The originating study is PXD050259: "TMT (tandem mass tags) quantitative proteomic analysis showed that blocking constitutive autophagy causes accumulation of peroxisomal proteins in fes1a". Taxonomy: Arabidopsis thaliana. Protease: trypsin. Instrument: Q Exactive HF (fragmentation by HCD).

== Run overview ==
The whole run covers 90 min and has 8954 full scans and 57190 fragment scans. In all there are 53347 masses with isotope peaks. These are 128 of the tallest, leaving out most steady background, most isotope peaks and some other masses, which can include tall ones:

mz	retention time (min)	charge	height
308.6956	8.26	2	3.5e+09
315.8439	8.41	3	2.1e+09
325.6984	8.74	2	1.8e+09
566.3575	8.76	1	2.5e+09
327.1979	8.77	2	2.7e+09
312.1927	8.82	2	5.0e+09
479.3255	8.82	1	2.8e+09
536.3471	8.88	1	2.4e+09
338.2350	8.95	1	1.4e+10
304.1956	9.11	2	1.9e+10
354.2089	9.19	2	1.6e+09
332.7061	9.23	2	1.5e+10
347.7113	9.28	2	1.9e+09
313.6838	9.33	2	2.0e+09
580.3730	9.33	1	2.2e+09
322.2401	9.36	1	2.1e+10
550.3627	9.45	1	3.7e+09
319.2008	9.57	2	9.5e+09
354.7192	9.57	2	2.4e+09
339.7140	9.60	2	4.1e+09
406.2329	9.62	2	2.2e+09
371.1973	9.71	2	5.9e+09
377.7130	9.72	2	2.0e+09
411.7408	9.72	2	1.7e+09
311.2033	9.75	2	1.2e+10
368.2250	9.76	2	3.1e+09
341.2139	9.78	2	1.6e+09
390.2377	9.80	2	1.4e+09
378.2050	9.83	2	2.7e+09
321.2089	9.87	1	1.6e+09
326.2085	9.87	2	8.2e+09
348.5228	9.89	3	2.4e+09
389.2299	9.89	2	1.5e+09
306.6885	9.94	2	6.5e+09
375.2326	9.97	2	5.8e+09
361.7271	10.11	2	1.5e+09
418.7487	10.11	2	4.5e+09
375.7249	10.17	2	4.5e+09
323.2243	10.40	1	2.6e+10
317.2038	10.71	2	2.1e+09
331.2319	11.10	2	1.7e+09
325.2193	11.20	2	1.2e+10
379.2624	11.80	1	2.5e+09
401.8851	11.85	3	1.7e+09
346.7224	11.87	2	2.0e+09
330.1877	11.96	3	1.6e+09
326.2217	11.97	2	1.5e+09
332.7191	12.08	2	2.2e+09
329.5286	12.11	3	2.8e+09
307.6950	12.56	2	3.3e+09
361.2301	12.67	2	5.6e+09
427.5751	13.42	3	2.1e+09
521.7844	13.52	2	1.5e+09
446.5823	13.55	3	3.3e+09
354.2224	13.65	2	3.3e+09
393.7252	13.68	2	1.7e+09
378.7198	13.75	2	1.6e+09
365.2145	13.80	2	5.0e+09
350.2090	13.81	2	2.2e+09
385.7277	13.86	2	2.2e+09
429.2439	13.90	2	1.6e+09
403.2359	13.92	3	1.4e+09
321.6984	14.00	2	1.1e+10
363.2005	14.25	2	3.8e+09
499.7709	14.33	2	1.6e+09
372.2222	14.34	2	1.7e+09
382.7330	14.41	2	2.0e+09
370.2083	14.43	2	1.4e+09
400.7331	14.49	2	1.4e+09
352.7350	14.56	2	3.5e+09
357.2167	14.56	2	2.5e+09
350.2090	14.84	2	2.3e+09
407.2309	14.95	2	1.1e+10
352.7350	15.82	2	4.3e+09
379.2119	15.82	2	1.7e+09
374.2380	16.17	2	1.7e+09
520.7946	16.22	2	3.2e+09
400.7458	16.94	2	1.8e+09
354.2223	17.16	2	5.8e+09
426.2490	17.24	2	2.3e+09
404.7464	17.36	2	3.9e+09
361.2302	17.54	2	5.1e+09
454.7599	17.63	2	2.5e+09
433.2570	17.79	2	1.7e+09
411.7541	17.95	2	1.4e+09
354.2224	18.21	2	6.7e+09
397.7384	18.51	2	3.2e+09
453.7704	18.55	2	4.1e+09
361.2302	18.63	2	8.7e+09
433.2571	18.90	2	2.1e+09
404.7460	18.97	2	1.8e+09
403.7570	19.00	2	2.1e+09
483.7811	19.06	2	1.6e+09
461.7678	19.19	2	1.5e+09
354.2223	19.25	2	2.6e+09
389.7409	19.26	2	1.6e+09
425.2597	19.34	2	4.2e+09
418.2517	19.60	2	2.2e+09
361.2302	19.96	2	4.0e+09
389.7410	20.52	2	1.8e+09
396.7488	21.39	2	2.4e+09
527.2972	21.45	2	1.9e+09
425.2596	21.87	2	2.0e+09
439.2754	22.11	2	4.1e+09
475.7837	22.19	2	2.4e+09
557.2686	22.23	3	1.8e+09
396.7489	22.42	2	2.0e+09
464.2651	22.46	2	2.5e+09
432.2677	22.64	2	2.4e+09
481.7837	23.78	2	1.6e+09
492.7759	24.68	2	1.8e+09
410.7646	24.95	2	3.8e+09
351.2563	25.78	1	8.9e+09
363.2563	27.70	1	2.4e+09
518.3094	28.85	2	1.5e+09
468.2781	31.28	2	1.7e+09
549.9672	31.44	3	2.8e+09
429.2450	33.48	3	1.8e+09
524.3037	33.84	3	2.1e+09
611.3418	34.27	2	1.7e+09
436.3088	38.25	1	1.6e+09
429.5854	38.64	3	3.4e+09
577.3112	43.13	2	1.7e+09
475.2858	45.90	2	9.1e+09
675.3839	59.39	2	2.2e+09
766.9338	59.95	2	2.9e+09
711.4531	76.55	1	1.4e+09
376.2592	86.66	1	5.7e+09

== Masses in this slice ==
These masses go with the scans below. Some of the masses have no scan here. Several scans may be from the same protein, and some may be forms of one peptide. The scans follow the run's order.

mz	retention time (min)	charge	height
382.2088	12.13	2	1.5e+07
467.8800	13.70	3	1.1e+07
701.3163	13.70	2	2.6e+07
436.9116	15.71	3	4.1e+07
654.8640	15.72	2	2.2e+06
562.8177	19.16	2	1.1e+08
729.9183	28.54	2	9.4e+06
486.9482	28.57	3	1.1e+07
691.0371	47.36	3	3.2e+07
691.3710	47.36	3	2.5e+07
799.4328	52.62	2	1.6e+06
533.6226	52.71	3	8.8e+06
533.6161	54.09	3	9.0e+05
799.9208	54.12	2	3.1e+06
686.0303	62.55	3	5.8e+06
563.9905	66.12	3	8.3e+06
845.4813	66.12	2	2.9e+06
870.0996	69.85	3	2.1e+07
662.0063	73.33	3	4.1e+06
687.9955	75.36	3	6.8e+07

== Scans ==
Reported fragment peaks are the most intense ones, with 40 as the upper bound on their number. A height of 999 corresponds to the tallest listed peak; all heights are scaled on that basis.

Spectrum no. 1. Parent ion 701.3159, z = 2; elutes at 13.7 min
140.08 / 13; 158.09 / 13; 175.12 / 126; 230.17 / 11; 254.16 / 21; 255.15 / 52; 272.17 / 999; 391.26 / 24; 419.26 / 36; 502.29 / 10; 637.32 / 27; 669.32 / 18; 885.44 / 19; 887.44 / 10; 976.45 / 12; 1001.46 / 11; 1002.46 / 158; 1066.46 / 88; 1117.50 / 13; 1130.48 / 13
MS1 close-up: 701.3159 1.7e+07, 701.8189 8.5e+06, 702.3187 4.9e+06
Labelled peaks: 158.09 (y1-NH3); 175.12 (y1); 254.16 (y2-H2O); 255.15 (y2-NH3); 272.17 (y2); 391.26 (a1); 419.26 (b1); 502.29 (b2-CH4SO); 669.32 (prec-CH4SO++); 1066.46 (b7-CH4SO); 1130.48 (b7)
Peptide call: [+304.2071]-NM[+15.9949]M[+15.9949]C[+57.0215]AADPR (very likely, 90%)

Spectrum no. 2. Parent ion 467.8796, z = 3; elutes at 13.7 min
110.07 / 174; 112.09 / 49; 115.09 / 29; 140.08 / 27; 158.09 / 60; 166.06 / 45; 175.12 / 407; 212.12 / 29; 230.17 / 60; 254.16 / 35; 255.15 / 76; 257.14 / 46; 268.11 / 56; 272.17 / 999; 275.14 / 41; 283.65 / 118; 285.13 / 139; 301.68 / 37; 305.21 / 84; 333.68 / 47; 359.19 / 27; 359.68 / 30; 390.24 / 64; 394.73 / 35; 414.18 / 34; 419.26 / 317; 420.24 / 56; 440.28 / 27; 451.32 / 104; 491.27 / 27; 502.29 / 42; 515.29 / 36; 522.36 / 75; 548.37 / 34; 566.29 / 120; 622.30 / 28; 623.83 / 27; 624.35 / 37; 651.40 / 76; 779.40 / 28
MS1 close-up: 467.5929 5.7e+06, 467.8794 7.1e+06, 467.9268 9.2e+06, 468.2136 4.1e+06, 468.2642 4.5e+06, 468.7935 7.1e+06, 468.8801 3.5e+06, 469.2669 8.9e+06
Same neutral mass as scan 1, in a different charge state and at about the same time. Recurring here: scan 1's b1, y1 and y2.
Labelled peaks: 112.09 (immonium R-NH3); 158.09 (y1-NH3); 175.12 (y1); 254.16 (y2-H2O); 255.15 (y2-NH3); 272.17 (y2); 305.21 (tag ion); 419.26 (b1); 502.29 (b2-CH4SO); 566.29 (b2)
Peptide call: [+304.2071]-NM[+15.9949]M[+15.9949]C[+57.0215]AADPR (near certain, 99%)

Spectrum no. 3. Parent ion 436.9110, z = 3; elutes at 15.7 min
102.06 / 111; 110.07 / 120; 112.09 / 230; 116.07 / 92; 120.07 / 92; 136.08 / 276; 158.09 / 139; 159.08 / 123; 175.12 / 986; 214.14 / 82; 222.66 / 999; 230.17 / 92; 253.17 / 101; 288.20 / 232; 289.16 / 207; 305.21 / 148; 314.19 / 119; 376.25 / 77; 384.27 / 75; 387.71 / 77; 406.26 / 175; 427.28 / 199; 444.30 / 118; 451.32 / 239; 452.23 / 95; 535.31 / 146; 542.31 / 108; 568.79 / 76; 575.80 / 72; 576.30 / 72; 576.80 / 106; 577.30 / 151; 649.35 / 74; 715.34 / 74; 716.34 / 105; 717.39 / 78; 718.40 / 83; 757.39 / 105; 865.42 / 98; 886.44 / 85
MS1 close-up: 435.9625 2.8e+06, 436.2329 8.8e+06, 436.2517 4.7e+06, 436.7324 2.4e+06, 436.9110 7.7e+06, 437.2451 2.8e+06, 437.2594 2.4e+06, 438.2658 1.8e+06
Labelled peaks: 102.06 (immonium E); 112.09 (immonium R-NH3); 158.09 (y1-NH3); 175.12 (y1); 214.14 (y3-NH3++); 222.66 (y3++); 305.21 (tag ion); 314.19 (y2-NH3); 387.71 (y6++); 406.26 (b1); 427.28 (y3-NH3); 444.30 (y3); 535.31 (b2); 542.31 (y4-NH3); 649.35 (b3); 757.39 (y6-NH3); 865.42 (b5); 886.44 (y7-NH3)
Peptide call: [+304.2071]-TENTDIRR (near certain, 99%)

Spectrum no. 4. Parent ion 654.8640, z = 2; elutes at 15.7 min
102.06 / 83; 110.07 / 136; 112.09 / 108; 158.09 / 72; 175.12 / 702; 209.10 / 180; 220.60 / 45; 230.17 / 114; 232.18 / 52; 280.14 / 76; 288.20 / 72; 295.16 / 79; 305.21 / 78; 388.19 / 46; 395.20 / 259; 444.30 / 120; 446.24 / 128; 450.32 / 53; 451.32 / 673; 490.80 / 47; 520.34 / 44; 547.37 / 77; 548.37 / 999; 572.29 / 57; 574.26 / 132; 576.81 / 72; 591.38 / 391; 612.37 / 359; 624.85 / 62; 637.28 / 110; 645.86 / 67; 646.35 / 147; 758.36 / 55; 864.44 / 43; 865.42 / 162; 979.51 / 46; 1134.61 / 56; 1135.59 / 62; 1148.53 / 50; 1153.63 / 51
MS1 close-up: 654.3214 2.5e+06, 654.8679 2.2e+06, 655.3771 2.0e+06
The same neutral mass as scan 3, at another charge and at about the same time. Shared peaks include that scan's b5, y1 and y3.
Labelled peaks: 102.06 (immonium E); 112.09 (immonium R-NH3); 158.09 (y1-NH3); 175.12 (y1); 305.21 (tag ion); 444.30 (y3); 645.86 (prec-H2O++); 646.35 (prec-NH3++); 865.42 (b5); 1134.61 (b7)
Peptide call: [+304.2071]-TENTDIRR (likely, 80%)

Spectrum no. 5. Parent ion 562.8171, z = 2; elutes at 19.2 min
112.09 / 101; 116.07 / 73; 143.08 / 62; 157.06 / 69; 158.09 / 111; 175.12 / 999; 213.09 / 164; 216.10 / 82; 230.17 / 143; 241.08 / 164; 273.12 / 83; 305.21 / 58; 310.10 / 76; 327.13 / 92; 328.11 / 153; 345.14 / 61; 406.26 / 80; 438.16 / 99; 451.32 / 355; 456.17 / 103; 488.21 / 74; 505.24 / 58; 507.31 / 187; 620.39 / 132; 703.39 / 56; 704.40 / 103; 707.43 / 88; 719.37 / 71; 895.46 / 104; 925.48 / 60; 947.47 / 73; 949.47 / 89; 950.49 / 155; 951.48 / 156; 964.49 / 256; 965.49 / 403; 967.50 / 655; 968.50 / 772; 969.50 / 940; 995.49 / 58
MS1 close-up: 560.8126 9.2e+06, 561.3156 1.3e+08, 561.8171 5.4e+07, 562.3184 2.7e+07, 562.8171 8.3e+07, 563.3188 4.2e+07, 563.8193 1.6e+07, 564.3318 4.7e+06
Labelled peaks: 112.09 (immonium R-NH3); 158.09 (y1-NH3); 175.12 (y1); 273.12 (y2-NH3); 305.21 (tag ion); 406.26 (b1); 488.21 (y4-NH3); 505.24 (y4); 507.31 (b2); 620.39 (b3); 707.43 (b4); 719.37 (y6)
Peptide call: [+304.2071]-TTISQDR (near certain, 99%)

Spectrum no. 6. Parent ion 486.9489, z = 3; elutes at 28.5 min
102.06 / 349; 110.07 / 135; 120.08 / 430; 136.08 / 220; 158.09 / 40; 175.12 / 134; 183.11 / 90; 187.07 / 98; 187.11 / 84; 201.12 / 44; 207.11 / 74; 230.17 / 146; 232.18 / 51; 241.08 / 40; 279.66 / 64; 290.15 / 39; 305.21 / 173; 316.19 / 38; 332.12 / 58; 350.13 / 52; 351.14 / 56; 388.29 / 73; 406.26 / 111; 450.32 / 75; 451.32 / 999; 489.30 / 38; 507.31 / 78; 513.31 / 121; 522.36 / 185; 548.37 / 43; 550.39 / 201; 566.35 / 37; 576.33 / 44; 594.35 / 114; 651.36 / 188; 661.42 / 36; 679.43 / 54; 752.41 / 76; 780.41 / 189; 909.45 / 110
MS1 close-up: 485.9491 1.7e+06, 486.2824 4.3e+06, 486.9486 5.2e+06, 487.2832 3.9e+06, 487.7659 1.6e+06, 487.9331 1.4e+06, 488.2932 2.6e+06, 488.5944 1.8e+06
Labelled peaks: 102.06 (immonium E); 187.07 (int. GE); 305.21 (tag ion); 406.26 (b1); 451.32 (y1); 489.30 (b2-H2O); 507.31 (b2); 550.39 (y2); 566.35 (a3); 576.33 (b3-H2O); 594.35 (b3); 651.36 (b4); 661.42 (y3-H2O); 679.43 (y3); 752.41 (a5); 780.41 (b5); 909.45 (b6)
Peptide call: [+304.2071]-TTSGEEVK[+304.2071] (near certain, 99%)

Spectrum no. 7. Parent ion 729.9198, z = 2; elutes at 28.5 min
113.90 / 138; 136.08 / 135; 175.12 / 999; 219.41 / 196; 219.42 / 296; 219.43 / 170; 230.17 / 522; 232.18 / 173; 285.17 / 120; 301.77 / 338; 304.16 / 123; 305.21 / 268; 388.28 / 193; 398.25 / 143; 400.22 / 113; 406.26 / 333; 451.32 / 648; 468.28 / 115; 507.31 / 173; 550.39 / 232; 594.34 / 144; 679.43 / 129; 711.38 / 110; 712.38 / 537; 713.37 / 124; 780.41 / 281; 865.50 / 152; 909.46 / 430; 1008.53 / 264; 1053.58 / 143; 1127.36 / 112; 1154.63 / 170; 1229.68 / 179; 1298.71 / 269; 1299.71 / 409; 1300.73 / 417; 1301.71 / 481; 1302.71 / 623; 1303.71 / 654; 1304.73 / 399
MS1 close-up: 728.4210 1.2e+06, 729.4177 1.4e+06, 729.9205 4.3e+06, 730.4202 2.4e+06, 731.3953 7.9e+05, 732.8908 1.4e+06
Same neutral mass as scan 6, at another charge and at about the same time. Recurring here: that scan's b1, b2, b3, b5, b6, y1, y2 and y3.
Labelled peaks: 305.21 (tag ion); 406.26 (b1); 451.32 (y1); 507.31 (b2); 550.39 (y2); 594.34 (b3); 679.43 (y3); 780.41 (b5); 865.50 (y5); 909.46 (b6); 1008.53 (b7); 1053.58 (y7)
Peptide call: [+304.2071]-TTSGEEVK[+304.2071] (near certain, 99%)

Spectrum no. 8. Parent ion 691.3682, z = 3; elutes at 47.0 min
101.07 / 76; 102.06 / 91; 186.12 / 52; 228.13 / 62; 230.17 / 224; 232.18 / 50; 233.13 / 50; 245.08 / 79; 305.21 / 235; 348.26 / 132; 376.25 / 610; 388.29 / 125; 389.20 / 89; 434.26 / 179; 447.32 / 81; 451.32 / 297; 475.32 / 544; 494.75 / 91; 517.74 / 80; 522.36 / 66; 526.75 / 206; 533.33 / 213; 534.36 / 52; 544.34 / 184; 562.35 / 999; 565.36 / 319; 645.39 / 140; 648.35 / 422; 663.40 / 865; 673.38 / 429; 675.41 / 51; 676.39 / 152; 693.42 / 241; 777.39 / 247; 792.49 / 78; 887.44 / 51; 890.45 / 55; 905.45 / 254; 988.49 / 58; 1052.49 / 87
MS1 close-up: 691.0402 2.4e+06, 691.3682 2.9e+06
Labelled peaks: 101.07 (immonium Q); 102.06 (immonium E); 305.21 (tag ion); 434.26 (b1); 451.32 (y1); 533.33 (b2); 565.36 (y2); 648.35 (b3); 675.41 (y3-H2O); 676.39 (y3-NH3); 693.42 (y3); 777.39 (b4); 792.49 (y4); 887.44 (b5-H2O); 905.45 (b5); 988.49 (b6-CH4SO); 1052.49 (b6)
Peptide call: [+304.2071]-EVDEQM[+15.9949]IN[+0.9840]VQNK[+304.2071] (toss-up, 40%) or [+304.2071]-EVDEQM[+15.9949]INVQNK[+304.2071] isolated at M+1 (long shot, 35%) or [+304.2071]-EVDEQM[+15.9949]LNVQNK[+304.2071] isolated at M+1 (long shot, 15%)

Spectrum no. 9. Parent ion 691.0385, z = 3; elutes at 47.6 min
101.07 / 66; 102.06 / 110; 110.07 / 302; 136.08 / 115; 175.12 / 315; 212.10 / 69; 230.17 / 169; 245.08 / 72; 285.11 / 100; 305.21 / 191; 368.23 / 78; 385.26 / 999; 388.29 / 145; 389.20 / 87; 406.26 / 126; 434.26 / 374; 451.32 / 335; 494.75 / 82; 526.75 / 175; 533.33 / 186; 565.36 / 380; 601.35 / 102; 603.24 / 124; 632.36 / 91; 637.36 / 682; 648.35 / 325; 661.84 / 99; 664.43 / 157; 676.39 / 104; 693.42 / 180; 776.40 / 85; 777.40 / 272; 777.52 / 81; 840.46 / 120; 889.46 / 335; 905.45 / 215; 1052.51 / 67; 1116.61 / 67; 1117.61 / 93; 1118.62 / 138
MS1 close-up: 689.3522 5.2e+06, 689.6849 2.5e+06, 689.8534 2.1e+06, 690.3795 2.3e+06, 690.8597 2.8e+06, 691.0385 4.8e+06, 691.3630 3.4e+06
Labelled peaks: 101.07 (immonium Q); 102.06 (immonium E); 305.21 (tag ion); 406.26 (a1); 434.26 (b1); 451.32 (y1); 533.33 (b2); 565.36 (y2); 648.35 (b3); 676.39 (y3-NH3); 693.42 (y3); 777.40 (b4); 905.45 (b5)
Peptide call: [+304.2071]-EVDEQM[+15.9949]INVQNK[+304.2071] (toss-up, 50%) or [+304.2071]-EVDEQM[+15.9949]LNVQNK[+304.2071] (toss-up, 50%)

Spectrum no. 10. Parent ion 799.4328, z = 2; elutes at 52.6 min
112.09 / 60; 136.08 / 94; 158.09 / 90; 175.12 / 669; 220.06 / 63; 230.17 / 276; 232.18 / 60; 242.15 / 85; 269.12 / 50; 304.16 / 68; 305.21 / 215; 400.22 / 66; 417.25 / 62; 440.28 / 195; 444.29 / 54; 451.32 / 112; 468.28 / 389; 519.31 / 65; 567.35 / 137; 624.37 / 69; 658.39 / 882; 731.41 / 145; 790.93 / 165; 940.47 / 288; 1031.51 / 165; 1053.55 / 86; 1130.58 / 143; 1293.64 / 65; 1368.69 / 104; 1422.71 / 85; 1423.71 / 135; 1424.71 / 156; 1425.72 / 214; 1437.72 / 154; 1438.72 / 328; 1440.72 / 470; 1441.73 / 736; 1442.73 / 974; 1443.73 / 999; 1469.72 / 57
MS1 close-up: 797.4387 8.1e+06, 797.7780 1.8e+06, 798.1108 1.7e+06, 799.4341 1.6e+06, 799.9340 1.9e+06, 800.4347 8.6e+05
Labelled peaks: 112.09 (immonium R-NH3); 136.08 (immonium Y); 158.09 (y1-NH3); 175.12 (y1); 304.16 (y2); 305.21 (tag ion); 400.22 (y3-NH3); 417.25 (y3); 440.28 (a1); 468.28 (b1); 567.35 (b2); 624.37 (b3); 658.39 (y5); 940.47 (b6); 1031.51 (y9); 1053.55 (b7); 1130.58 (y10)
Peptide call: [+304.2071]-YVGNSDLQLER (near certain, 99%)

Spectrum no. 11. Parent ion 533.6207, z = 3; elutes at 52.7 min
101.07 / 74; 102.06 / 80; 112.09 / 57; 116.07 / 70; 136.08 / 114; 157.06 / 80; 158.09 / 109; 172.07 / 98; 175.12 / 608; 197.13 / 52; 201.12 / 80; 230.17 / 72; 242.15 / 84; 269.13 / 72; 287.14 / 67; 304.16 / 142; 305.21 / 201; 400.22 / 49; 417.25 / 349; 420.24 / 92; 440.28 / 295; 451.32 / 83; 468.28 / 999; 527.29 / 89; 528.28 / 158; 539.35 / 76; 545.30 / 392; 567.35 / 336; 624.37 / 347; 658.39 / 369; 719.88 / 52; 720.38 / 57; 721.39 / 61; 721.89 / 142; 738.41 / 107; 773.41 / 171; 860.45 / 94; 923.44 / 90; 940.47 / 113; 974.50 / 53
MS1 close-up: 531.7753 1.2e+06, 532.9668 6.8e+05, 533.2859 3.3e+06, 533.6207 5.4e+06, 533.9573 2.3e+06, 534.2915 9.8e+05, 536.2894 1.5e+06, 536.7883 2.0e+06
Labelled peaks: 101.07 (immonium Q); 102.06 (immonium E); 112.09 (immonium R-NH3); 136.08 (immonium Y); 158.09 (y1-NH3); 172.07 (int. GN); 175.12 (y1); 242.15 (int. LQ); 287.14 (y2-NH3); 304.16 (y2); 305.21 (tag ion); 400.22 (y3-NH3); 417.25 (y3); 440.28 (a1); 468.28 (b1); 527.29 (y4-H2O); 528.28 (y4-NH3); 539.35 (a2); 545.30 (y4); 567.35 (b2); 624.37 (b3); 658.39 (y5); 721.39 (b4-NH3); 738.41 (b4); 773.41 (y6); 860.45 (y7); 923.44 (b6-NH3); 940.47 (b6)
Peptide call: [+304.2071]-YVGNSDLQLER isolated at M+1 (near certain, 99%)

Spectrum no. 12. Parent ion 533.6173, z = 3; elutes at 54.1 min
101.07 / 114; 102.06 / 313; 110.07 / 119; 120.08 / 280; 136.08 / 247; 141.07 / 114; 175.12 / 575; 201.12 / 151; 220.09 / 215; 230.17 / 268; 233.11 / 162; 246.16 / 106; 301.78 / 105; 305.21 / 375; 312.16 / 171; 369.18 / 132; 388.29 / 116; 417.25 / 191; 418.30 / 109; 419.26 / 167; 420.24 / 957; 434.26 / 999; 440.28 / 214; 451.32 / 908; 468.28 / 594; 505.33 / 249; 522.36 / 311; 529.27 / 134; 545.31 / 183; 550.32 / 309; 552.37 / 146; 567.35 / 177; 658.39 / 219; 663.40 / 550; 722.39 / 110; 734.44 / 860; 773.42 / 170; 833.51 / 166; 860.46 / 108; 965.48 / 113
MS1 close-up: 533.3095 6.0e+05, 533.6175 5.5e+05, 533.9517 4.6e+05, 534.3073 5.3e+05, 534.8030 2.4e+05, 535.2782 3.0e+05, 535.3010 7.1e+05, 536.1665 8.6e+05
Against scan 10, the neutral mass is about 0.98 Da heavier. Recurring here: scan 10's b1, b2, y1, y3 and y5.
Labelled peaks: 101.07 (immonium Q); 102.06 (immonium E); 136.08 (immonium Y); 175.12 (y1); 305.21 (tag ion); 417.25 (y3); 440.28 (a1); 468.28 (b1); 545.31 (y4); 567.35 (b2); 658.39 (y5); 773.42 (y6); 860.46 (y7)
Peptide call: [+304.2071]-YVGN[+0.9840]SDLQLER (very likely, 90%) or [+304.2071]-YVGNSDLQLER isolated at M+1 (long shot, 5%)

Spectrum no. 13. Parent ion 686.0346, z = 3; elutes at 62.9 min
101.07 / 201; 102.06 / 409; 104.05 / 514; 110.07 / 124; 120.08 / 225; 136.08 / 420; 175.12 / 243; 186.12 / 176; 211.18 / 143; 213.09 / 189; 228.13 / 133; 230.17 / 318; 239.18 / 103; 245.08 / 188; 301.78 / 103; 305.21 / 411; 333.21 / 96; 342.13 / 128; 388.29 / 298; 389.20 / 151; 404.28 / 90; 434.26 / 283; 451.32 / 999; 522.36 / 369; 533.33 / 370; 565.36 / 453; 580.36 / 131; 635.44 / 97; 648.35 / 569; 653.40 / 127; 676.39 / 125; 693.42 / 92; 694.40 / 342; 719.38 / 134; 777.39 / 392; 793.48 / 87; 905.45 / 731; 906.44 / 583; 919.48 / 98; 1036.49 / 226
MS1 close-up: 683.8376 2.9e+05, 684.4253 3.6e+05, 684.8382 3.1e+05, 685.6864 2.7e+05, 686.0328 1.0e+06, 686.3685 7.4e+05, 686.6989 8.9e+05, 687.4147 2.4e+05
Labelled peaks: 101.07 (immonium Q); 102.06 (immonium E); 104.05 (immonium M); 228.13 (int. IN); 245.08 (int. DE); 305.21 (tag ion); 434.26 (b1); 451.32 (y1); 533.33 (b2); 565.36 (y2); 648.35 (b3); 676.39 (y3-H2O); 694.40 (y3); 777.39 (b4); 793.48 (y4); 905.45 (b5); 1036.49 (b6)
Peptide call: [+304.2071]-EVDEQMINVQ[+0.9840]NK[+304.2071] (toss-up, 60%) or [+304.2071]-EVDEQMIN[+0.9840]VQNK[+304.2071] (long shot, 25%)

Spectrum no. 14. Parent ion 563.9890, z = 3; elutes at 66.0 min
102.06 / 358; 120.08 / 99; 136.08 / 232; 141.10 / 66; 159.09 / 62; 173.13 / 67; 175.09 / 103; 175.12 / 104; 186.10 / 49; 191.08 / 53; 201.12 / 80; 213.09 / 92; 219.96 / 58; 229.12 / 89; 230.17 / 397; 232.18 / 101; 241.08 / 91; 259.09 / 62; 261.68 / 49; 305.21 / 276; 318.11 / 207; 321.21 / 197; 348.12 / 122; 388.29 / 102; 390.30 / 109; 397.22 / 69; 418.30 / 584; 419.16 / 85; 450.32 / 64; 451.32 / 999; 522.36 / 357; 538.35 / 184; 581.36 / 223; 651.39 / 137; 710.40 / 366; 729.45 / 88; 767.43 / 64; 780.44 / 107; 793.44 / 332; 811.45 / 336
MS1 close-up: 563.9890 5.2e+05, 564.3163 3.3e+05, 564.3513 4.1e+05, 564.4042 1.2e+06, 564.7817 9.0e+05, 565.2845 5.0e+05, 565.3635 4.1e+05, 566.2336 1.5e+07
Labelled peaks: 102.06 (immonium E); 136.08 (immonium Y); 173.13 (int. TV-CO); 201.12 (int. TV); 229.12 (int. VE); 241.08 (int. EE-H2O); 259.09 (int. EE); 261.68 (y2++); 305.21 (tag ion); 390.30 (a1); 418.30 (b1); 451.32 (y1); 522.36 (y2); 581.36 (b2); 651.39 (y3); 710.40 (b3); 780.44 (y4); 793.44 (b4-H2O); 811.45 (b4)
Peptide call: [+304.2071]-LYETVEEAK[+304.2071] (near certain, 99%)

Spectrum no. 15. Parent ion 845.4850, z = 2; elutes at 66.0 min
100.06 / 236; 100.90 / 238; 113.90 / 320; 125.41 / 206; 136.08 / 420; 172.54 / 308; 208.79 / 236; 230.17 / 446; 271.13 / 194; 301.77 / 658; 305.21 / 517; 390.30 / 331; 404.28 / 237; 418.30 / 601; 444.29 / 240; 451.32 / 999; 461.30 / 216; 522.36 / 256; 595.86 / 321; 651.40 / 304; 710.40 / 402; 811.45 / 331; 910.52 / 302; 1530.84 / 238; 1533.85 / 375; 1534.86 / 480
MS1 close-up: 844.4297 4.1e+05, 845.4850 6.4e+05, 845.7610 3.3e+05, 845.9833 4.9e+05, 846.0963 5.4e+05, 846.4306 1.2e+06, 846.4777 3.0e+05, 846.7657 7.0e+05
Same neutral mass as scan 14, at another charge and at about the same time. Shared peaks include scan 14's b1, b3, b4, y1, y2 and y3.
Labelled peaks: 136.08 (immonium Y); 305.21 (tag ion); 390.30 (a1); 418.30 (b1); 451.32 (y1); 522.36 (y2); 651.40 (y3); 710.40 (b3); 811.45 (b4); 910.52 (b5)
Peptide call: [+304.2071]-LYETVEEAK[+304.2071] (near certain, 99%)

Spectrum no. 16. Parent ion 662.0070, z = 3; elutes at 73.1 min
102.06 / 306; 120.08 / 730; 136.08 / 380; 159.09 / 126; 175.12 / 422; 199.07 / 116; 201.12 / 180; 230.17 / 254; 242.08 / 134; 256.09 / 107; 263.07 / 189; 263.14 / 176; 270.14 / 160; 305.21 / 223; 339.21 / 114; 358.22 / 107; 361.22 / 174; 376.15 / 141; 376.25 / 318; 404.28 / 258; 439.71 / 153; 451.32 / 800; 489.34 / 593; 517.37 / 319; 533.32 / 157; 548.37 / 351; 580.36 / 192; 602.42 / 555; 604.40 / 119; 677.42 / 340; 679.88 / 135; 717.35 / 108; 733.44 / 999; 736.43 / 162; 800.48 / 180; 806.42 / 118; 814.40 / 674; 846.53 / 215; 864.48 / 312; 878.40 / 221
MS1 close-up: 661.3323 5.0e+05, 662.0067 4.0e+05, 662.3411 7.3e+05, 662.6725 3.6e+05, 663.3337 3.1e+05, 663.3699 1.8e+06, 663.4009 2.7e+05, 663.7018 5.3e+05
Labelled peaks: 102.06 (immonium E); 175.12 (y1); 305.21 (tag ion); 361.22 (y3); 376.15 (int. LM[+15.9949]D); 376.25 (b1); 439.71 (y8++); 489.34 (b2); 602.42 (b3); 717.35 (y7-CH4SO); 800.48 (b5-CH4SO); 814.40 (y8-CH4SO); 864.48 (b5); 878.40 (y8)
Peptide call: [+304.2071]-AILM[+15.9949]DLEPGTM[+15.9949]DSVR (near certain, 99%)

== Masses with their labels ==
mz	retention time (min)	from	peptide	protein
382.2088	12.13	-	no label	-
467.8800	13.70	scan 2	[+304.2071]-NM[+15.9949]M[+15.9949]C[+57.0215]AADPR	TUBB6 (or a close relative)
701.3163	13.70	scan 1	[+304.2071]-NM[+15.9949]M[+15.9949]C[+57.0215]AADPR	TUBB6 (or a close relative)
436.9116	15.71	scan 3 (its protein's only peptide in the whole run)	[+304.2071]-TENTDIRR	GLX2-4 (rests on one peptide)
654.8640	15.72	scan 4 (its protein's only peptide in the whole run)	[+304.2071]-TENTDIRR (uncertain)	GLX2-4, if the peptide is right (rests on one peptide)
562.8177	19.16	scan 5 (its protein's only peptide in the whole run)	[+304.2071]-TTISQDR	accD (rests on one peptide)
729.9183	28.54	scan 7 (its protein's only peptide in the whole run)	[+304.2071]-TTSGEEVK[+304.2071]	Prolamin-like domain-containing protein (A0A654G7U9) (rests on one peptide)
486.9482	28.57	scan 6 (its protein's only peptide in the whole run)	[+304.2071]-TTSGEEVK[+304.2071]	Prolamin-like domain-containing protein (A0A654G7U9) (rests on one peptide)
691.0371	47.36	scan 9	[+304.2071]-EVDEQM[+15.9949]INVQNK[+304.2071] (I or L uncertain)	TUBB6 (or a close relative)
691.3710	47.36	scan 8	[+304.2071]-EVDEQM[+15.9949]IN[+0.9840]VQNK[+304.2071] (I or L uncertain)	TUBB6 (or a close relative)
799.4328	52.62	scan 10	[+304.2071]-YVGNSDLQLER	TUBB6
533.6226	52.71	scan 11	[+304.2071]-YVGNSDLQLER isolated at M+1	TUBB6
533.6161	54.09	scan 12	[+304.2071]-YVGN[+0.9840]SDLQLER	TUBB6
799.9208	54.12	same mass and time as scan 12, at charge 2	[+304.2071]-YVGN[+0.9840]SDLQLER	TUBB6
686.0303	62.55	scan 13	[+304.2071]-EVDEQMINVQ[+0.9840]NK[+304.2071] (uncertain)	TUBB6 (or a close relative)
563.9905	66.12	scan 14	[+304.2071]-LYETVEEAK[+304.2071]	DAPB1
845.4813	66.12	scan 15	[+304.2071]-LYETVEEAK[+304.2071]	DAPB1
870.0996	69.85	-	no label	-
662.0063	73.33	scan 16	[+304.2071]-AILM[+15.9949]DLEPGTM[+15.9949]DSVR	TUBB6
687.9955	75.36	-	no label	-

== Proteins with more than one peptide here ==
- Scans 1, 2, 8, 9, 10, 11, 12, 13 and 16: 4 peptides of Tubulin beta-6 chain (TUBB6, P29514). These scans cover residues 36-46, 63-77, 298-306 and 325-336 of its 449 residues. 2 of the peptides could also come from a close relative.